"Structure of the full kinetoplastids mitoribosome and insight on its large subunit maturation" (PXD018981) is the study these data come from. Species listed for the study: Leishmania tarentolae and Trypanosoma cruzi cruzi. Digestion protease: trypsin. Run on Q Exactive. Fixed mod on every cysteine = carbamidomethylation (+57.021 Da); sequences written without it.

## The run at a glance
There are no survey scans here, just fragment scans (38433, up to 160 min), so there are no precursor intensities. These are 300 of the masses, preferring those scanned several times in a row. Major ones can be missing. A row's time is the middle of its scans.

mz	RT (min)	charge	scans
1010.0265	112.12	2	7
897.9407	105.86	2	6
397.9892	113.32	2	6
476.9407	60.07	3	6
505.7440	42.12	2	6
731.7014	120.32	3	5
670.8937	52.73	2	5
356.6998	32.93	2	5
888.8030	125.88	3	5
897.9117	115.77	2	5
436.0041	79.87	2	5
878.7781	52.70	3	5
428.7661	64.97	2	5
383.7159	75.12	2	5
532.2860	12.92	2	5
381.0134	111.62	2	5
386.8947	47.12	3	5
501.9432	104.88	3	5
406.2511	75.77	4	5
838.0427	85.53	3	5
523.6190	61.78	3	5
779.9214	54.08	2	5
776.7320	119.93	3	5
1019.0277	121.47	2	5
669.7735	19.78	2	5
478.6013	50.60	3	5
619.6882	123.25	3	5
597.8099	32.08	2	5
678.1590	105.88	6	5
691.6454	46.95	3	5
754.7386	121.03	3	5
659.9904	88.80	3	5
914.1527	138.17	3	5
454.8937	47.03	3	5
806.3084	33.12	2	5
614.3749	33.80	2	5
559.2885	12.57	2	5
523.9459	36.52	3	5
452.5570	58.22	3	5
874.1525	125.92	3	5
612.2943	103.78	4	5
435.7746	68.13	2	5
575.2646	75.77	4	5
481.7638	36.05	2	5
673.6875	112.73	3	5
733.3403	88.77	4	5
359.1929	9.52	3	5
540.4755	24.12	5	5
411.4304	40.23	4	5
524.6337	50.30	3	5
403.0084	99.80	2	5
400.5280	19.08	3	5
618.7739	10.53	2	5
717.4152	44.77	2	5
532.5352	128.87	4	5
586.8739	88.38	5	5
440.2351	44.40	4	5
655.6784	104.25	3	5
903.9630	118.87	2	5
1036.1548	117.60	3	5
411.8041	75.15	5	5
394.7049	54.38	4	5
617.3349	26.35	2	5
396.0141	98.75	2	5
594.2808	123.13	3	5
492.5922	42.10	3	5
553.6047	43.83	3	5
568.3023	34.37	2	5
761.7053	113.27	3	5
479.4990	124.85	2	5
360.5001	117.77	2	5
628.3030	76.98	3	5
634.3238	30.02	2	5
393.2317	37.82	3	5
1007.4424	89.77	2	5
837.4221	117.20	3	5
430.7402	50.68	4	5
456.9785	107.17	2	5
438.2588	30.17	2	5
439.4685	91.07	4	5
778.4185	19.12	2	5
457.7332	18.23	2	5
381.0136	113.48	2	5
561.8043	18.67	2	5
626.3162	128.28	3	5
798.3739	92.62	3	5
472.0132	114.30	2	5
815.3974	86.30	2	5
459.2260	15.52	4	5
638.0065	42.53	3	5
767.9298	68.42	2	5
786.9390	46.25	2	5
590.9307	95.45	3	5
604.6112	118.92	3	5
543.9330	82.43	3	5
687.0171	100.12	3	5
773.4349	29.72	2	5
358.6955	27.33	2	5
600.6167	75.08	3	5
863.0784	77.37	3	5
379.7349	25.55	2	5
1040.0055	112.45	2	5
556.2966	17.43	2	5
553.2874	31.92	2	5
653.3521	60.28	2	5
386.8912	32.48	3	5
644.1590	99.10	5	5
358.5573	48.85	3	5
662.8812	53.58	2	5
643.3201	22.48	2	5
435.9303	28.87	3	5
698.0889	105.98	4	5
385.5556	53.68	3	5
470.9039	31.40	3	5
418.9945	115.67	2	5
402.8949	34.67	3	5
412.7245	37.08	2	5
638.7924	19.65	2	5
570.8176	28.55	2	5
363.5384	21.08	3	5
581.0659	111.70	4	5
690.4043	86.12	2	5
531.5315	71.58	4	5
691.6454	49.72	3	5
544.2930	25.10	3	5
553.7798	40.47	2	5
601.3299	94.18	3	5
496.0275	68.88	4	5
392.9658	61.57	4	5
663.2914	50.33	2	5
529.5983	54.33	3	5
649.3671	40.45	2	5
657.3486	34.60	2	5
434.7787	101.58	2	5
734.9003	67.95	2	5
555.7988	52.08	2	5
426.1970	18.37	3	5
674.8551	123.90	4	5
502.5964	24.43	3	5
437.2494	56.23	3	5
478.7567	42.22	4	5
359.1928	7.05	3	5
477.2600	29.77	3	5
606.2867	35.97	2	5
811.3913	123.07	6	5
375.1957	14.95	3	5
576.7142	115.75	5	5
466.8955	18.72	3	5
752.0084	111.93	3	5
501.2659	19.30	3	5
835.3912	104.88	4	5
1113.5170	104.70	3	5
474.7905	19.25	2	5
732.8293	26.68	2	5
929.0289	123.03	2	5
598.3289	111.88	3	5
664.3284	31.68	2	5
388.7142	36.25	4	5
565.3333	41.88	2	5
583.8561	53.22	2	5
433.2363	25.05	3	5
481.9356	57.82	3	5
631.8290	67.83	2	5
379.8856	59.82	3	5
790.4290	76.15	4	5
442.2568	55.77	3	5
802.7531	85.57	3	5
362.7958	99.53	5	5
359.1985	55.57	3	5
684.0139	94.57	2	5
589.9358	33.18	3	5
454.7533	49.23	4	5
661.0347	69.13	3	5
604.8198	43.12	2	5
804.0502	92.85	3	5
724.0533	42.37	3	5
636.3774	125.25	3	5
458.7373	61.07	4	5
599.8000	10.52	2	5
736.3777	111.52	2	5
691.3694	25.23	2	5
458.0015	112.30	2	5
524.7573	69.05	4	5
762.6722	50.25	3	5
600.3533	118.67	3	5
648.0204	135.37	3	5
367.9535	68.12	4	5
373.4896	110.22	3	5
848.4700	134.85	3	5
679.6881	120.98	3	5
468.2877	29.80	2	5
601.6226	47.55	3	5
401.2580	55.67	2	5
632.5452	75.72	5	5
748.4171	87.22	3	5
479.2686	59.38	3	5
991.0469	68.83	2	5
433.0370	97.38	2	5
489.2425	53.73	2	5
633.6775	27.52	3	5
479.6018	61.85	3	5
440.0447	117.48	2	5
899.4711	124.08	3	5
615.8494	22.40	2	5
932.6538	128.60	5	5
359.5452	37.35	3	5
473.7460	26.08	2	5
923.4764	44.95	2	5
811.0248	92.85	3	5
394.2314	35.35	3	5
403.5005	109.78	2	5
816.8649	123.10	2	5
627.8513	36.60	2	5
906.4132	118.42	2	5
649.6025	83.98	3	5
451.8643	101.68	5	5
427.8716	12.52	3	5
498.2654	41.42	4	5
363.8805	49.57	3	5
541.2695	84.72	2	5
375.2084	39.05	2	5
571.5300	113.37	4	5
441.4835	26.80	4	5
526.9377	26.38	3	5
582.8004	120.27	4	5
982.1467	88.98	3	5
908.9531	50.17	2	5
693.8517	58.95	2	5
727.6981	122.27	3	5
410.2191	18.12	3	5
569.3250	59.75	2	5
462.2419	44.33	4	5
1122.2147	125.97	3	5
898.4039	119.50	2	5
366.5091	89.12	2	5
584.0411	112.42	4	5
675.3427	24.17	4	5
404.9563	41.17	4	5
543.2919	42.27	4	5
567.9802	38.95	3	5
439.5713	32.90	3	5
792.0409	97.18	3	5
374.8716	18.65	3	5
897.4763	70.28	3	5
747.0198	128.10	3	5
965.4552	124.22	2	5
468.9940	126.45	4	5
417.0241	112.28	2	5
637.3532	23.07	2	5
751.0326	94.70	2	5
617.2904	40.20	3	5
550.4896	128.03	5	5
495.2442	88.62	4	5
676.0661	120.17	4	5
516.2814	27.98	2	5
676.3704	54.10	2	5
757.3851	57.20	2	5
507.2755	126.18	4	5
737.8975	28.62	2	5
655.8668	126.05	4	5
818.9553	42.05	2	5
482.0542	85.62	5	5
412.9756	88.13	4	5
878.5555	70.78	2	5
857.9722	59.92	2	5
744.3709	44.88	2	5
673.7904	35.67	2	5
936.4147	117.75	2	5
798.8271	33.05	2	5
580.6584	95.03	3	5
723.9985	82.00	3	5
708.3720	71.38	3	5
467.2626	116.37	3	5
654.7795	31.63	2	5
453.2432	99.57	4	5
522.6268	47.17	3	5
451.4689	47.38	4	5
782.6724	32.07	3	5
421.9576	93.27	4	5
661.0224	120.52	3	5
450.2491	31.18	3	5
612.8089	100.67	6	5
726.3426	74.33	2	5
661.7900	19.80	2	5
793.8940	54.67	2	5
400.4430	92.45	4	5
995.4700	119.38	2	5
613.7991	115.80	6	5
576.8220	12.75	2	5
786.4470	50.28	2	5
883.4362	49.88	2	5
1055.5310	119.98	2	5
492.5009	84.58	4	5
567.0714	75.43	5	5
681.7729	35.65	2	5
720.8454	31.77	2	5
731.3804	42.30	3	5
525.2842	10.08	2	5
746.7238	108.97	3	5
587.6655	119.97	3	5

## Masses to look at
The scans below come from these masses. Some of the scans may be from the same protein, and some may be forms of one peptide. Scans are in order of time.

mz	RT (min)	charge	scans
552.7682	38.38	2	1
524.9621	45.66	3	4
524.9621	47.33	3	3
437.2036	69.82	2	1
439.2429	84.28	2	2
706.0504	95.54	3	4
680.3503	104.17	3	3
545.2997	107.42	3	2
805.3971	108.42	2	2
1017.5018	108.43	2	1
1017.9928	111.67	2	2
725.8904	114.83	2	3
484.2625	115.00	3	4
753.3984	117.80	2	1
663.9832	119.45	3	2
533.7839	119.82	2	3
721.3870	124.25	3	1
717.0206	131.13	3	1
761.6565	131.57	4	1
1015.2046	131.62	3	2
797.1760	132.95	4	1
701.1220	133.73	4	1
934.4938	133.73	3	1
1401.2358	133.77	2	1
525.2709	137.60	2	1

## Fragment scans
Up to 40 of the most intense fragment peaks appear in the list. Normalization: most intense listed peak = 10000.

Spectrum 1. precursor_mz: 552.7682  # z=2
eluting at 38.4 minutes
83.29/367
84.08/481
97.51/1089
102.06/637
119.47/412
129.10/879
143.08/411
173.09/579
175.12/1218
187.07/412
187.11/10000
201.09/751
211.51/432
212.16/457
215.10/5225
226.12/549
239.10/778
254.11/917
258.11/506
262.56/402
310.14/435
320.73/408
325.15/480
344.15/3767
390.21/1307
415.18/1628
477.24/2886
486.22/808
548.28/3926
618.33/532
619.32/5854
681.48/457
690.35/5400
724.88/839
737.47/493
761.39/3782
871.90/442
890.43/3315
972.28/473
Annotation:
imm. E: 102.06
int AA: 143.08
int EA-CO: 173.09
y1: 175.12
a2: 187.11
int EA: 201.09
b2: 215.10
b3: 344.15
y4: 390.21
b4: 415.18
y5: 477.24
b5: 486.22
y6: 548.28
y7: 619.32
y8: 690.35
y9: 761.39
y10: 890.43
What it could be: {"DVEAAAASGSAR": "99%"}

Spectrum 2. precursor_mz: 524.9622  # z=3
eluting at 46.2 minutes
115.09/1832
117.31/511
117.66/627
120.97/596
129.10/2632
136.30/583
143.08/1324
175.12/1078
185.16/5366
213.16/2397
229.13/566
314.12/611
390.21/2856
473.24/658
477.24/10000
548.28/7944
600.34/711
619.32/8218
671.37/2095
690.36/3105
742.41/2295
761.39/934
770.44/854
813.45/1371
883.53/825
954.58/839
Compared with scan 1, this peptide measures about 468.34 Da heavier. Shared peaks include scan 1's y1, y4, y5, y6, y7, y8 and y9. Shifted by that mass: scan 1's b4 to 883.53 (b8 here), b5 to 954.58 (b9 here).
Annotation:
int AA-CO: 115.09
int AA: 143.08
y1: 175.12
a2: 185.16
b2: 213.16
y2-NH3: 229.13
y4: 390.21
y5: 477.24
y6: 548.28
y7: 619.32
y8: 690.36
y9: 761.39
b8: 883.53
b9: 954.58
What it could be: {"IVKKDVEAAAASGSAR": "99%"}

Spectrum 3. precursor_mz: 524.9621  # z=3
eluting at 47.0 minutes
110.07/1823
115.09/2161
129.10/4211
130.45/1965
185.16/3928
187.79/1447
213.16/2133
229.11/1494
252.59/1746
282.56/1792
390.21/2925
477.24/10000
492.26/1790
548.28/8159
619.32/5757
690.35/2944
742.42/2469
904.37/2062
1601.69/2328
The same precursor as scan 2. Shared peaks include that scan's b2, y4, y5, y6, y7 and y8.
Annotation:
a2: 185.16
b2: 213.16
y4: 390.21
y5: 477.24
y6: 548.28
y7: 619.32
y8: 690.35
What it could be: {"IVKKDVEAAAASGSAR": "90%"}

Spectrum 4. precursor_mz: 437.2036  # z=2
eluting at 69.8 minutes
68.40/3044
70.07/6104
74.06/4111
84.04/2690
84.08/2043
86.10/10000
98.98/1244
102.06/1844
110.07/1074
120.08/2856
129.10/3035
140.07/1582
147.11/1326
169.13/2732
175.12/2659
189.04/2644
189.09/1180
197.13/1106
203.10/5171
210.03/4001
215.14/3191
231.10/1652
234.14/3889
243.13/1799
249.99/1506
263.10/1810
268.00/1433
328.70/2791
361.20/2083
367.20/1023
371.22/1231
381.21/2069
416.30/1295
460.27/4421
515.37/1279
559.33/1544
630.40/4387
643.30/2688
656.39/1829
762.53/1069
Annotation:
a1: 74.06
imm. E-H2O: 84.04
imm. K-NH3: 84.08
imm. E: 102.06
imm. F: 120.08
y1-H2O: 129.10
y1: 147.11
a2: 203.10
b2: 231.10
y2: 234.14
y3: 381.21
y5: 643.30
What it could be: {"TEDFFSK": "95%"}

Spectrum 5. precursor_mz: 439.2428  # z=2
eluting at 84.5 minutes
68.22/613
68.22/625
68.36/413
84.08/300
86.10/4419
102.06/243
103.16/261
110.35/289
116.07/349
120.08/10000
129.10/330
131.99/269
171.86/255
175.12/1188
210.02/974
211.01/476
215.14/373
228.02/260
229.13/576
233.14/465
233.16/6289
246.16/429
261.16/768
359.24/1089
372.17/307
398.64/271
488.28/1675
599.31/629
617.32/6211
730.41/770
Annotation:
imm. L/I: 86.10
imm. E: 102.06
imm. F: 120.08
y1: 175.12
y2-NH3: 229.13
a2: 233.16
y2: 246.16
b2: 261.16
y3: 359.24
int LEE: 372.17
y4: 488.28
y5-H2O: 599.31
y5: 617.32
y6: 730.41
What it could be: {"FLEELAR": "99%"}

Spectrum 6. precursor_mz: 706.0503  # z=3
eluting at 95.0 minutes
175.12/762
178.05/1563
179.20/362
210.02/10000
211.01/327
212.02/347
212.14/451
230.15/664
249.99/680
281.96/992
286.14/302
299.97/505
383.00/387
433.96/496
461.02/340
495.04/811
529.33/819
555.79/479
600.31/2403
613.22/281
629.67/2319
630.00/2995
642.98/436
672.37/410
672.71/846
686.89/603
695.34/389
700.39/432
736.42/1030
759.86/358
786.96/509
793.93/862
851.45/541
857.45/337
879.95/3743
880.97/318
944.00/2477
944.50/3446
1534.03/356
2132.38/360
Annotation: -
What it could be: no reliable match

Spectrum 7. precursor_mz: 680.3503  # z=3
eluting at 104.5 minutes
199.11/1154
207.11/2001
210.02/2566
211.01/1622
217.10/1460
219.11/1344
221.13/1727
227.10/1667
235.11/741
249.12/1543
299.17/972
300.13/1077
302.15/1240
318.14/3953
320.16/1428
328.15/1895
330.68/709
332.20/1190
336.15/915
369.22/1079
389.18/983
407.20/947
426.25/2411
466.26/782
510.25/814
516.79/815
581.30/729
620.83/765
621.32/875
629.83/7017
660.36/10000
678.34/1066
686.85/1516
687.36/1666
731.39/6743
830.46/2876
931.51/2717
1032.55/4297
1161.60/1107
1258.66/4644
Annotation:
int PE-CO: 199.11
a2: 207.11
b2-H2O: 217.10
int FA: 219.11
int TF-CO: 221.13
int PE: 227.10
b2: 235.11
int TF: 249.12
int ALN: 299.17
int TFA-H2O: 302.15
b3-H2O: 318.14
int TFA: 320.16
int PET: 328.15
y6^2: 330.68
int FAL: 332.20
b3: 336.15
y3: 369.22
y4: 426.25
y9^2: 466.26
y10^2: 516.79
y11^2: 581.30
y12-H2O^2: 620.83
y12-NH3^2: 621.32
y12^2: 629.83
y6: 660.36
y13-NH3^2: 678.34
y13^2: 686.85
y13^2 13C: 687.36
y7: 731.39
y8: 830.46
y9: 931.51
y10: 1032.55
y11: 1161.60
y12: 1258.66
What it could be: {"FSTFALNPETTVAPHGPPR": "98%"}

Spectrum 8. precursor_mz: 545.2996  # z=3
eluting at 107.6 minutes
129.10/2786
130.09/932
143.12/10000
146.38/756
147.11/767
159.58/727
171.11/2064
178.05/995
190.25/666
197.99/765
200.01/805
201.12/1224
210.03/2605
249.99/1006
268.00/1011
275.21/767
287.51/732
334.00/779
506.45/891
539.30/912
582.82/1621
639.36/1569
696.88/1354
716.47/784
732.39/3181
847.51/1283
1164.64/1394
Annotation:
y1-H2O: 129.10
y1-NH3: 130.09
a2: 143.12
y1: 147.11
b2: 171.11
int IS: 201.12
y2: 275.21
y9^2: 539.30
y10^2: 582.82
y11^2: 639.36
y12^2: 696.88
y6: 716.47
y13^2: 732.39
y7: 847.51
y10: 1164.64
What it could be: {"GLADISTEMKELAKK": "99%"}

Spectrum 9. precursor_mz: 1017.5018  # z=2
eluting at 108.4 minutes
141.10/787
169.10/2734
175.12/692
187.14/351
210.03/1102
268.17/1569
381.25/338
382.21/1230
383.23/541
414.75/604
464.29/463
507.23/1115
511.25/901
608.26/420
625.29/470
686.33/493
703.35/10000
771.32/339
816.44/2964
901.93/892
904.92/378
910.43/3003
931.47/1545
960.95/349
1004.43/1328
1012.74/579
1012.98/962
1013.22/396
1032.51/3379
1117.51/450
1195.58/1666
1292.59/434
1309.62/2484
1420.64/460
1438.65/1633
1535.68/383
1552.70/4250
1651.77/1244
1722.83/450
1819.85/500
Annotation:
int PA-CO: 141.10
int PA: 169.10
y1: 175.12
a2: 187.14
int PAV: 268.17
int PAVN: 382.21
b4: 383.23
b5-H2O: 464.29
y4: 507.23
int PAVNE: 511.25
int PAVNEN: 625.29
y6-NH3: 686.33
y6: 703.35
y7: 816.44
y16-NH3^2: 901.93
y16^2: 910.43
y8: 931.47
y17^2: 960.95
y9: 1032.51
y10: 1195.58
y11-NH3: 1292.59
y11: 1309.62
y12-H2O: 1420.64
y12: 1438.65
y13-NH3: 1535.68
y13: 1552.70
y14: 1651.77
y15: 1722.83
y16: 1819.85
What it could be: {"LTPAVNENYTDIPVSNMR": "99%"}

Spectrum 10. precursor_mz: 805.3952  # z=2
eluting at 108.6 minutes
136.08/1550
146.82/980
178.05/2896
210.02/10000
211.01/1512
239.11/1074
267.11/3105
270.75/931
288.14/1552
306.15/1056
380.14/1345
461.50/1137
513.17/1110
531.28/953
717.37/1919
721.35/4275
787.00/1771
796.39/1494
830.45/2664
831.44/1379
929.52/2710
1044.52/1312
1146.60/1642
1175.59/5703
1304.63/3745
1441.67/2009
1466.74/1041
Annotation:
int HE-CO: 239.11
int HE: 267.11
b3-H2O: 288.14
b3: 306.15
int HEMD: 513.17
y4: 531.28
y5: 717.37
y11^2: 721.35
prec-H2O^2: 796.39
y6: 830.45
y7: 929.52
y9: 1175.59
y10: 1304.63
y11: 1441.67
What it could be: {"APHEMDVIWLNER": "99%"}

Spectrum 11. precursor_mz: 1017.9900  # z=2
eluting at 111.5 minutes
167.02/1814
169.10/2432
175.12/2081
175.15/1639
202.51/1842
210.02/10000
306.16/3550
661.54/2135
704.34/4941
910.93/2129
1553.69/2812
Against scan 9, the neutral mass is about 0.98 Da heavier. Shared peaks include that scan's y1. Moved by the same mass, divided by the ion's charge: that scan's y6 to 704.34, y13 to 1553.69, y16^2 to 910.93.
Annotation:
int PA: 169.10
y1: 175.12
y2: 306.16
y6: 704.34
y16^2: 910.93
y13: 1553.69
What it could be: {"LTPAVNENYTDIPVSN(deam)MR": "90%"}

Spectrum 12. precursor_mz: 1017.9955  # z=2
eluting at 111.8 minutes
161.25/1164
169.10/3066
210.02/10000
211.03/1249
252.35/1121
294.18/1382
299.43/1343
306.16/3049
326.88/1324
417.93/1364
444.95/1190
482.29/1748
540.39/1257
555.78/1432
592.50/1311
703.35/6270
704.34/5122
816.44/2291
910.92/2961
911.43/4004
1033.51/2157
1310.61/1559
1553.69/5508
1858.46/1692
Annotation:
b3-H2O: 294.18
y2: 306.16
b5: 482.29
y6: 704.34
y16^2: 910.92
y16^2 13C: 911.43
y9: 1033.51
y11: 1310.61
y13: 1553.69
What it could be: {"LTPAVNENYTDIPVSN(deam)MR": "35%", "LTPAVNEN(deam)YTDIPVSNMR": "30%", "something else": "35%"}

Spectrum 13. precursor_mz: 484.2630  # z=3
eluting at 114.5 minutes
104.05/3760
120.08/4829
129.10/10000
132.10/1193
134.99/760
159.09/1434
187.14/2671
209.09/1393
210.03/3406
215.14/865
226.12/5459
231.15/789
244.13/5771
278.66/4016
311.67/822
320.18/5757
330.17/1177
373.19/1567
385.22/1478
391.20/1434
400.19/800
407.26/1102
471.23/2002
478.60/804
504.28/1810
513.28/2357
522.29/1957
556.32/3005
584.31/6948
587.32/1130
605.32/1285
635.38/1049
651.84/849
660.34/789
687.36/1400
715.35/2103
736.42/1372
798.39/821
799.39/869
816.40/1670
Annotation:
imm. M: 104.05
imm. F: 120.08
y1: 132.10
int TLD: 330.17
b3: 385.22
int DKF: 391.20
b7-NH3^2: 400.19
y3: 407.26
int DRQA: 471.23
y4-H2O: 504.28
b4: 513.28
y4: 522.29
a5: 556.32
b5: 584.31
y5: 635.38
b11^2: 660.34
a6: 687.36
b6: 715.35
y6: 736.42
b7-H2O: 798.39
b7-NH3: 799.39
b7: 816.40
What it could be: {"IDRQAMTLDKFL": "99%"}

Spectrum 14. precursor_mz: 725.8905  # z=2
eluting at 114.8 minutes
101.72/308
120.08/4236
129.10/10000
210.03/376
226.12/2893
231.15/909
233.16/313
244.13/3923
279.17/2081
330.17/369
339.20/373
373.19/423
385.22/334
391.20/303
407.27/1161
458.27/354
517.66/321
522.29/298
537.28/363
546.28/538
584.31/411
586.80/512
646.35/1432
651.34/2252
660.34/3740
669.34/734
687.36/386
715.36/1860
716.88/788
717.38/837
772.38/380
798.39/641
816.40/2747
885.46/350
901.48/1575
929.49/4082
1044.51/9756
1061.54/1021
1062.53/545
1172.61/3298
The same neutral mass as scan 13, in a different charge state and at about the same time. Shared peaks include that scan's b3, b5, b6, b7, b11^2, y3 and y4.
Annotation:
imm. F: 120.08
int DK: 244.13
y2: 279.17
int TLD: 330.17
b3: 385.22
int DKF: 391.20
y3: 407.27
y4: 522.29
b5: 584.31
b10^2: 586.80
b11-H2O^2: 651.34
b11^2: 660.34
y11^2: 669.34
a6: 687.36
b6: 715.36
prec-H2O^2: 716.88
prec-NH3^2: 717.38
b7-H2O: 798.39
b7: 816.40
b8: 929.49
b9: 1044.51
b10: 1172.61
What it could be: {"IDRQAMTLDKFL": "99%"}

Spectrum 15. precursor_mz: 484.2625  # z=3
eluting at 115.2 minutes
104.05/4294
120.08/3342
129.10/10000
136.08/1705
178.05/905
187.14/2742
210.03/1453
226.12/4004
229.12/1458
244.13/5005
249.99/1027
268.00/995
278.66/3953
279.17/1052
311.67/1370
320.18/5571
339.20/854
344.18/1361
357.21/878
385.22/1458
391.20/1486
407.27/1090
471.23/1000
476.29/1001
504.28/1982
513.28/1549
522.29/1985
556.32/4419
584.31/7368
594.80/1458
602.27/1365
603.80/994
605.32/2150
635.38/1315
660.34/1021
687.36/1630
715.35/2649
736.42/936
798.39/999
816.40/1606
The same neutral mass as scan 14, at another charge and at about the same time. Shared peaks include that scan's b3, b5, b6, b7, b11^2, y2, y3 and y4.
Annotation:
imm. M: 104.05
imm. F: 120.08
b2: 229.12
y2: 279.17
int LDK: 357.21
b3: 385.22
int DKF: 391.20
y3: 407.27
int DRQA: 471.23
y4-H2O: 504.28
b4: 513.28
y4: 522.29
a5: 556.32
b5: 584.31
y5: 635.38
b11^2: 660.34
a6: 687.36
b6: 715.35
y6: 736.42
b7-H2O: 798.39
b7: 816.40
What it could be: {"IDRQAMTLDKFL": "99%"}

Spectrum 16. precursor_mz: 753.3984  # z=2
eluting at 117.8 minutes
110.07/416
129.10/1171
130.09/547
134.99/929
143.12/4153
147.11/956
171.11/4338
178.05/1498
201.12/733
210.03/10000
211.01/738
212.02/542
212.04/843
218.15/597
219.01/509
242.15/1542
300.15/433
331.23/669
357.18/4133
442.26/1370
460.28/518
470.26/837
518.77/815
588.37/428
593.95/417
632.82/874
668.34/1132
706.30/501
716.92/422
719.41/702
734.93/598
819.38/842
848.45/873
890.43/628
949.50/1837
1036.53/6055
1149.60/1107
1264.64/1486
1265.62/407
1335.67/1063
Compared with scan 8, this peptide measures about 128.09 Da lighter. Shared peaks include scan 8's b2 and y1. Shifted by that mass, divided by the ion's charge: that scan's y6 to 588.37 (y5 here), y7 to 719.41 (y6 here), y10 to 1036.53 (y9 here), y10^2 to 518.77 (y9^2 here), y12^2 to 632.82 (y11^2 here).
Annotation:
y1-H2O: 129.10
y1-NH3: 130.09
a2: 143.12
y1: 147.11
b2: 171.11
y2-NH3: 201.12
y2: 218.15
b3: 242.15
int LAD: 300.15
y3: 331.23
b4: 357.18
y4-H2O: 442.26
y4: 460.28
b5: 470.26
y9^2: 518.77
y5: 588.37
y11^2: 632.82
y12^2: 668.34
y6: 719.41
y7: 848.45
y8: 949.50
y9: 1036.53
y10: 1149.60
y11: 1264.64
y12: 1335.67
What it could be: {"GLADISTEMKELAK": "99%"}

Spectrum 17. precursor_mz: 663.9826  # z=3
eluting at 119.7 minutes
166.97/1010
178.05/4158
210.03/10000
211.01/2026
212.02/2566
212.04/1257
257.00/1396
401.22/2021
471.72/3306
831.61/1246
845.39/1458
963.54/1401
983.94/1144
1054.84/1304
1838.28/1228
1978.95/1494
Annotation:
y3: 401.22
y8^2: 471.72
y7: 845.39
What it could be: {"VIPEMYTDVPPMTDPER": "60%", "something else": "40%"}

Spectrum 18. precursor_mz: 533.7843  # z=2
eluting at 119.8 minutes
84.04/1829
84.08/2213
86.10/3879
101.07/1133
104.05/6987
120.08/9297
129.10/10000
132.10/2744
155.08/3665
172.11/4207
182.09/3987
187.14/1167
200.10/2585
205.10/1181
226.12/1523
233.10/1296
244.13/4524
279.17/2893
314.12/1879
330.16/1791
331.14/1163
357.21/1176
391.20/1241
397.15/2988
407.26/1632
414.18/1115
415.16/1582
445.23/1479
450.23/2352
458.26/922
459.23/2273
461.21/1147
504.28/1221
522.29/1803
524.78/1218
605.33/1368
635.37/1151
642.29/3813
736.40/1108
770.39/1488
Compared with scan 15, the neutral mass is about 384.21 Da lighter. The peaks in common include scan 15's y2, y3, y4 and y5. Moved by the same mass: that scan's b5 to 200.10 (b2 here), b6 to 331.14 (b3 here).
Annotation:
imm. Q-NH3: 84.04
imm. K-NH3: 84.08
imm. L/I: 86.10
a1: 101.07
imm. M: 104.05
imm. F: 120.08
y1: 132.10
a2: 172.11
b2-H2O: 182.09
b2: 200.10
int MT-CO: 205.10
int MT: 233.10
int DK: 244.13
y2: 279.17
b3-NH3: 314.12
int TLD: 330.16
b3: 331.14
int LDK: 357.21
int DKF: 391.20
y3: 407.26
b4-H2O: 414.18
b4-NH3: 415.16
int TLDK: 458.26
b8-H2O^2: 459.23
int MTLD: 461.21
y4-H2O: 504.28
y4: 522.29
prec-H2O^2: 524.78
y5: 635.37
b6-H2O: 642.29
b7-H2O: 770.39
What it could be: {"QAMTLDKFL": "99%"}

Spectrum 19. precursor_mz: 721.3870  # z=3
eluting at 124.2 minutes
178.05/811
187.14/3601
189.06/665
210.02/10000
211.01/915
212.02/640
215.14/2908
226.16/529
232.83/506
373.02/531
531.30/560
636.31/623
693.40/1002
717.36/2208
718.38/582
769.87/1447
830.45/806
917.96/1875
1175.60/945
Relative to scan 10, the neutral mass is about 552.36 Da heavier. Shared peaks include that scan's y5, y6 and y9.
Annotation:
a2: 187.14
b2: 215.14
int PK: 226.16
y4: 531.30
y5: 717.36
y12^2: 769.87
y6: 830.45
y15^2: 917.96
y9: 1175.60
What it could be: {"TLLPKAPHEMDVIWLNER": "90%"}

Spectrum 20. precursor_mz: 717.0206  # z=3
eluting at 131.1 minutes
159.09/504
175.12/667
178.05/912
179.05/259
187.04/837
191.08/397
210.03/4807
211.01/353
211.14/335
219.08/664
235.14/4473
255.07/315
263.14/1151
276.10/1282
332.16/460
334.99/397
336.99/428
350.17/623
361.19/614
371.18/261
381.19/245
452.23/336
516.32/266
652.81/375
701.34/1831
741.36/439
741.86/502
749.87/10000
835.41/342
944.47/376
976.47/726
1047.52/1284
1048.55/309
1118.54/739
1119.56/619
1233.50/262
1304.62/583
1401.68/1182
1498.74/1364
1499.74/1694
Annotation:
imm. W: 159.09
y1: 175.12
int SM-CO: 191.08
int LP: 211.14
int SM: 219.08
a2: 235.14
b2: 263.14
int SMG: 276.10
b3-H2O: 332.16
b3: 350.17
int PPW: 381.19
int PPWA: 452.23
y4: 516.32
y10^2: 652.81
y11^2: 701.34
y12-NH3^2: 741.36
y12-NH3^2 13C: 741.86
y12^2: 749.87
y7: 976.47
y8: 1047.52
y9: 1118.54
y10: 1304.62
y11: 1401.68
y12: 1498.74
y12 13C: 1499.74
What it could be: {"YVSMGLPPWAAWCNKVNR": "99%"}

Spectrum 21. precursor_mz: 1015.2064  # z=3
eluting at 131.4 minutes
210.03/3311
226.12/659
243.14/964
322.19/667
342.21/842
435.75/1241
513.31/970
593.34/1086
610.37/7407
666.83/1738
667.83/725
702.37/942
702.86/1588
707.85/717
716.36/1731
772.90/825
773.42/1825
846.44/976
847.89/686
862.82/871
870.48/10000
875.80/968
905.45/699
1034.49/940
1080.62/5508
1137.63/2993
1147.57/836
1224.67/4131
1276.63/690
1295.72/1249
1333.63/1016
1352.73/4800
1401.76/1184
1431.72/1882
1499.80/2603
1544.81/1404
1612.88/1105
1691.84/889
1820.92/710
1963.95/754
Annotation:
b2-NH3: 226.12
b2: 243.14
b3: 342.21
y7^2: 435.75
y4: 513.31
y5-NH3: 593.34
y5: 610.37
b11^2: 666.83
b12-NH3^2: 707.85
b12^2: 716.36
b13^2: 772.90
y6: 773.42
b14^2: 846.44
y7: 870.48
b7: 905.45
b8: 1034.49
y9: 1080.62
y10: 1137.63
b9: 1147.57
y11: 1224.67
y12: 1295.72
y13: 1352.73
b12: 1431.72
y14: 1499.80
b13: 1544.81
y15: 1612.88
b14: 1691.84
What it could be: {"NKVYDREELQGVLFGASGPLPYPPLQR": "99%"}

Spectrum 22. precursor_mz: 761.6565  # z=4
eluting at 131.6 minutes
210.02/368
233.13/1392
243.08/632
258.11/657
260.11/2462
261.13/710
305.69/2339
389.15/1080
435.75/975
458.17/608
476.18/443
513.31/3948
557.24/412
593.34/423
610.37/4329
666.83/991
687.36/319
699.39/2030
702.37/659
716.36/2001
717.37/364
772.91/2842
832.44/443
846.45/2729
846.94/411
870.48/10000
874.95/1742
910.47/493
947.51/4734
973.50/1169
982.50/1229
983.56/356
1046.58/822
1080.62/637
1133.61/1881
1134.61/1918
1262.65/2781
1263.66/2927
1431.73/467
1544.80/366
Same neutral mass as scan 21, in a different charge state and at about the same time. The peaks in common include that scan's b12^2, b13, b13^2, y4, y5, y7, y7^2 and y9.
Annotation:
y5^2: 305.69
y7^2: 435.75
y4: 513.31
y5-NH3: 593.34
y5: 610.37
b11^2: 666.83
b12^2: 716.36
b13^2: 772.91
y7: 870.48
b15^2: 874.95
b16^2: 910.47
b18-H2O^2: 973.50
b18^2: 982.50
y8: 983.56
y9: 1080.62
y21^2: 1134.61
b12: 1431.73
b13: 1544.80
What it could be: {"NKVYDREELQGVLFGASGPLPYPPLQR": "90%"}

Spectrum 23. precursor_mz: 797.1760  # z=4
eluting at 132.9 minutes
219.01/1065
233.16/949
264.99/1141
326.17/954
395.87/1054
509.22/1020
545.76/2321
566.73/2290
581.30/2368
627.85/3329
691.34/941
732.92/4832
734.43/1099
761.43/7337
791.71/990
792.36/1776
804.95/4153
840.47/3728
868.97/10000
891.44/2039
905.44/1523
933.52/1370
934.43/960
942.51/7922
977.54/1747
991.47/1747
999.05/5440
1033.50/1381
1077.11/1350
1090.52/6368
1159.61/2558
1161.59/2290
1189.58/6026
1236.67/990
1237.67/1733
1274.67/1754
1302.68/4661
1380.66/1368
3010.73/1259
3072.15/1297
Annotation:
b9^2: 545.76
y10^2: 627.85
y12^2: 732.92
y13^2: 761.43
b6: 792.36
y14^2: 804.95
y15^2: 840.47
y16^2: 868.97
b7: 905.44
y17-H2O^2: 933.52
y17^2: 942.51
y8-NH3: 977.54
y18^2: 999.05
b8: 1033.50
y20^2: 1077.11
b9: 1090.52
a10: 1161.59
b10: 1189.58
y10-H2O: 1236.67
y10-NH3: 1237.67
b11: 1302.68
What it could be: {"VYDREELQGVLFGASGPLPYPPLQRIDR": "90%"}

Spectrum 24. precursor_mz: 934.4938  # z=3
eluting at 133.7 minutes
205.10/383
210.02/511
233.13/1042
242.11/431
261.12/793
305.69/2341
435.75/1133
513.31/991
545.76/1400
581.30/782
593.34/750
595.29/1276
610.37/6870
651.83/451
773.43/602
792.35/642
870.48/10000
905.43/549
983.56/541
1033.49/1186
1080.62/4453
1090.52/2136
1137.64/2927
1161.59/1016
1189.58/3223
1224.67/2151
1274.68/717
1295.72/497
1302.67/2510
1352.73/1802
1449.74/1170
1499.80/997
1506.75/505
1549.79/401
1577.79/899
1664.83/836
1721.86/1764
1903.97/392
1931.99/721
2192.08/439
Compared with scan 22, this peptide measures about 242.14 Da lighter. The peaks in common include that scan's y4, y5, y5^2, y7, y7^2, y8 and y9. Moved by the same mass, divided by the ion's charge: that scan's b11^2 to 545.76 (b9^2 here), b12 to 1189.58 (b10 here), b12^2 to 595.29 (b10^2 here), b13 to 1302.67 (b11 here), b13^2 to 651.83 (b11^2 here).
Annotation:
int FG: 205.10
int PY-CO: 233.13
int SGP: 242.11
int PY: 261.12
y5^2: 305.69
y7^2: 435.75
y4: 513.31
b9^2: 545.76
y5-NH3: 593.34
b10^2: 595.29
y5: 610.37
b11^2: 651.83
y6: 773.43
b6: 792.35
y7: 870.48
b7: 905.43
y8: 983.56
b8: 1033.49
y9: 1080.62
b9: 1090.52
y10: 1137.64
a10: 1161.59
b10: 1189.58
y11: 1224.67
a11: 1274.68
y12: 1295.72
b11: 1302.67
y13: 1352.73
b12: 1449.74
y14: 1499.80
b13: 1506.75
a14: 1549.79
b14: 1577.79
b15: 1664.83
b16: 1721.86
b18: 1931.99
b20: 2192.08
What it could be: {"VYDREELQGVLFGASGPLPYPPLQR": "99%"}

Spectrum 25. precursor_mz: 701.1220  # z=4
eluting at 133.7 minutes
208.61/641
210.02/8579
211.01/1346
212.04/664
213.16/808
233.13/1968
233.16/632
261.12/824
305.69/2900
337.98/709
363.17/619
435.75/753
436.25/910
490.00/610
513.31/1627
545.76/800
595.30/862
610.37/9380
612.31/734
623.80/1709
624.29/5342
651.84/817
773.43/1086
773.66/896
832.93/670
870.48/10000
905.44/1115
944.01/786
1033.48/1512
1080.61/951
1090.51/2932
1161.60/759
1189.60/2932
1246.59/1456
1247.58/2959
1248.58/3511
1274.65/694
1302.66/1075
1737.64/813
The same neutral mass as scan 24, in a different charge state and at about the same time. Recurring here: that scan's b11^2, y4, y5, y5^2, y6, y7, y7^2 and y9.
Annotation:
int VL: 213.16
int PY-CO: 233.13
int PY: 261.12
y5^2: 305.69
int FGAS: 363.17
y7^2: 435.75
y4: 513.31
b9^2: 545.76
b10^2: 595.30
y5: 610.37
b11^2: 651.84
y6: 773.43
b15^2: 832.93
y7: 870.48
b7: 905.44
b8: 1033.48
y9: 1080.61
b9: 1090.51
b10: 1189.60
b11: 1302.66
What it could be: {"VYDREELQGVLFGASGPLPYPPLQR": "90%"}

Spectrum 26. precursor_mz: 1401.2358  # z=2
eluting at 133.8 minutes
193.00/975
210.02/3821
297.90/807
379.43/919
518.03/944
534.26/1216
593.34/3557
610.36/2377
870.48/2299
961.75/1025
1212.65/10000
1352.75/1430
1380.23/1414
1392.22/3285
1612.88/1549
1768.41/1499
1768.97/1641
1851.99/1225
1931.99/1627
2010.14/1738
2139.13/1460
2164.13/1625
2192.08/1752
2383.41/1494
The same neutral mass as scan 24, in a different charge state and at about the same time. Recurring here: scan 24's b18, b20, y5, y7 and y13.
Annotation:
b4: 534.26
y5-NH3: 593.34
y5: 610.36
y7: 870.48
y22^2: 1212.65
y13: 1352.75
prec-H2O^2: 1392.22
y15: 1612.88
y17: 1768.97
b18: 1931.99
y19: 2010.14
y20: 2139.13
b20: 2192.08
What it could be: {"VYDREELQGVLFGASGPLPYPPLQR": "90%"}

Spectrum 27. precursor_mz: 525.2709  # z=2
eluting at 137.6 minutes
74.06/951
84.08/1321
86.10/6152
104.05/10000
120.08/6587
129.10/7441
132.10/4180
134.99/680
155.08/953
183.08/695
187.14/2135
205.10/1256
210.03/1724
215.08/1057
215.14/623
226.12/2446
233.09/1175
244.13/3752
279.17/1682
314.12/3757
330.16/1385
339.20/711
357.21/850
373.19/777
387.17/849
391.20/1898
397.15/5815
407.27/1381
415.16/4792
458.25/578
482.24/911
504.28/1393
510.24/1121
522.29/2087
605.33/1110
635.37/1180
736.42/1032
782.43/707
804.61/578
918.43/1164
Compared with scan 18, the neutral mass is about 17.03 Da lighter. Shared peaks include that scan's y1, y2, y3, y4 and y5. Moved by the same mass: scan 18's b2 to 183.08, b3 to 314.12.
Annotation:
imm. T: 74.06
imm. K-NH3: 84.08
imm. L/I: 86.10
imm. M: 104.05
imm. F: 120.08
y1: 132.10
a2: 155.08
b2: 183.08
int TL-CO: 187.14
int MT-CO: 205.10
int MT-H2O: 215.08
int TL: 215.14
int MT: 233.09
int DK: 244.13
y2: 279.17
b3: 314.12
int TLD: 330.16
int LDK: 357.21
a4: 387.17
int DKF: 391.20
b4-H2O: 397.15
y3: 407.27
b4: 415.16
y4-H2O: 504.28
b5-H2O: 510.24
y4: 522.29
y5: 635.37
y6: 736.42
b8: 918.43
What it could be: {"(pyro)-QAMTLDKFL": "99%"}

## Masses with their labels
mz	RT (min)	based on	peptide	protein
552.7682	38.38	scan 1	DVEAAAASGSAR	dihydrolipoyllysine-residue acetyltransferase (A0A7J6Y4U5)
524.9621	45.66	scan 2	IVKKDVEAAAASGSAR	dihydrolipoyllysine-residue acetyltransferase (A0A7J6Y4U5)
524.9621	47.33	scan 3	IVKKDVEAAAASGSAR	dihydrolipoyllysine-residue acetyltransferase (A0A7J6Y4U5)
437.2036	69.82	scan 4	TEDFFSK	Uncharacterized protein (A0A640KF99)
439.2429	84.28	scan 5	FLEELAR	39S ribosomal protein L28 (A0A7J6YIM4)
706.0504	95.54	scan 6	unassigned	-
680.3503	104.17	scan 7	FSTFALNPETTVAPHGPPR	39S ribosomal protein L28 (A0A7J6YIM4)
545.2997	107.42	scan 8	GLADISTEMKELAKK	dihydrolipoyllysine-residue acetyltransferase (A0A7J6Y4U5)
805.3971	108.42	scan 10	APHEMDVIWLNER	39S ribosomal protein L28 (A0A7J6YIM4)
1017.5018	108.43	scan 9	LTPAVNENYTDIPVSNMR	dihydrolipoyllysine-residue acetyltransferase (A0A7J6Y4U5)
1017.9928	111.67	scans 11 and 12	LTPAVNENYTDIPVSN(deam)MR	dihydrolipoyllysine-residue acetyltransferase (A0A7J6Y4U5)
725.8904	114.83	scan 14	IDRQAMTLDKFL	Uncharacterized protein (A0A2V2WQ24)
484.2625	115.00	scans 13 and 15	IDRQAMTLDKFL	Uncharacterized protein (A0A2V2WQ24)
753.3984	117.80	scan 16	GLADISTEMKELAK	dihydrolipoyllysine-residue acetyltransferase (A0A7J6Y4U5)
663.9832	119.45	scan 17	VIPEMYTDVPPMTDPER (uncertain)	Uncharacterized protein (A0A2V2WQ24), if the peptide is right
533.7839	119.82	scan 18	QAMTLDKFL	Uncharacterized protein (A0A2V2WQ24)
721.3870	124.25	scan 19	TLLPKAPHEMDVIWLNER	39S ribosomal protein L28 (A0A7J6YIM4)
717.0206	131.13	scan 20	YVSMGLPPWAAWCNKVNR	39S ribosomal protein L28 (A0A7J6YIM4)
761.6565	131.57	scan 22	NKVYDREELQGVLFGASGPLPYPPLQR	Uncharacterized protein (A0A2V2WQ24)
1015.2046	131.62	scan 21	NKVYDREELQGVLFGASGPLPYPPLQR	Uncharacterized protein (A0A2V2WQ24)
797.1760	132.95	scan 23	VYDREELQGVLFGASGPLPYPPLQRIDR	Uncharacterized protein (A0A2V2WQ24)
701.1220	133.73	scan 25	VYDREELQGVLFGASGPLPYPPLQR	Uncharacterized protein (A0A2V2WQ24)
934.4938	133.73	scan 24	VYDREELQGVLFGASGPLPYPPLQR	Uncharacterized protein (A0A2V2WQ24)
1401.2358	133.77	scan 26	VYDREELQGVLFGASGPLPYPPLQR	Uncharacterized protein (A0A2V2WQ24)
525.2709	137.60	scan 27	(pyro)-QAMTLDKFL	Uncharacterized protein (A0A2V2WQ24)

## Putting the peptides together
- Scans 1, 2, 3, 8, 9, 11 and 16: 5 peptides of dihydrolipoyllysine-residue acetyltransferase (ECC02_005820, A0A7J6Y4U5, Trypanosoma cruzi). These scans cover residues 181-196, 229-246 and 351-365 of its 471 residues. Scan 12 may belong here too.
- Scans 5, 7, 10, 19 and 20: 5 peptides of 39S ribosomal protein L28 (ECC02_000046, A0A7J6YIM4, Trypanosoma cruzi). These scans cover residues 85-103, 109-126, 139-156 and 286-292 of its 313 residues.
- Scans 13, 14, 15, 18, 21, 22, 23, 24, 25, 26 and 27: 5 peptides of Uncharacterized protein (C3747_66g48, A0A2V2WQ24, Trypanosoma cruzi). These scans cover residues 148-186 of its 186 residues. Scan 17 may belong here too.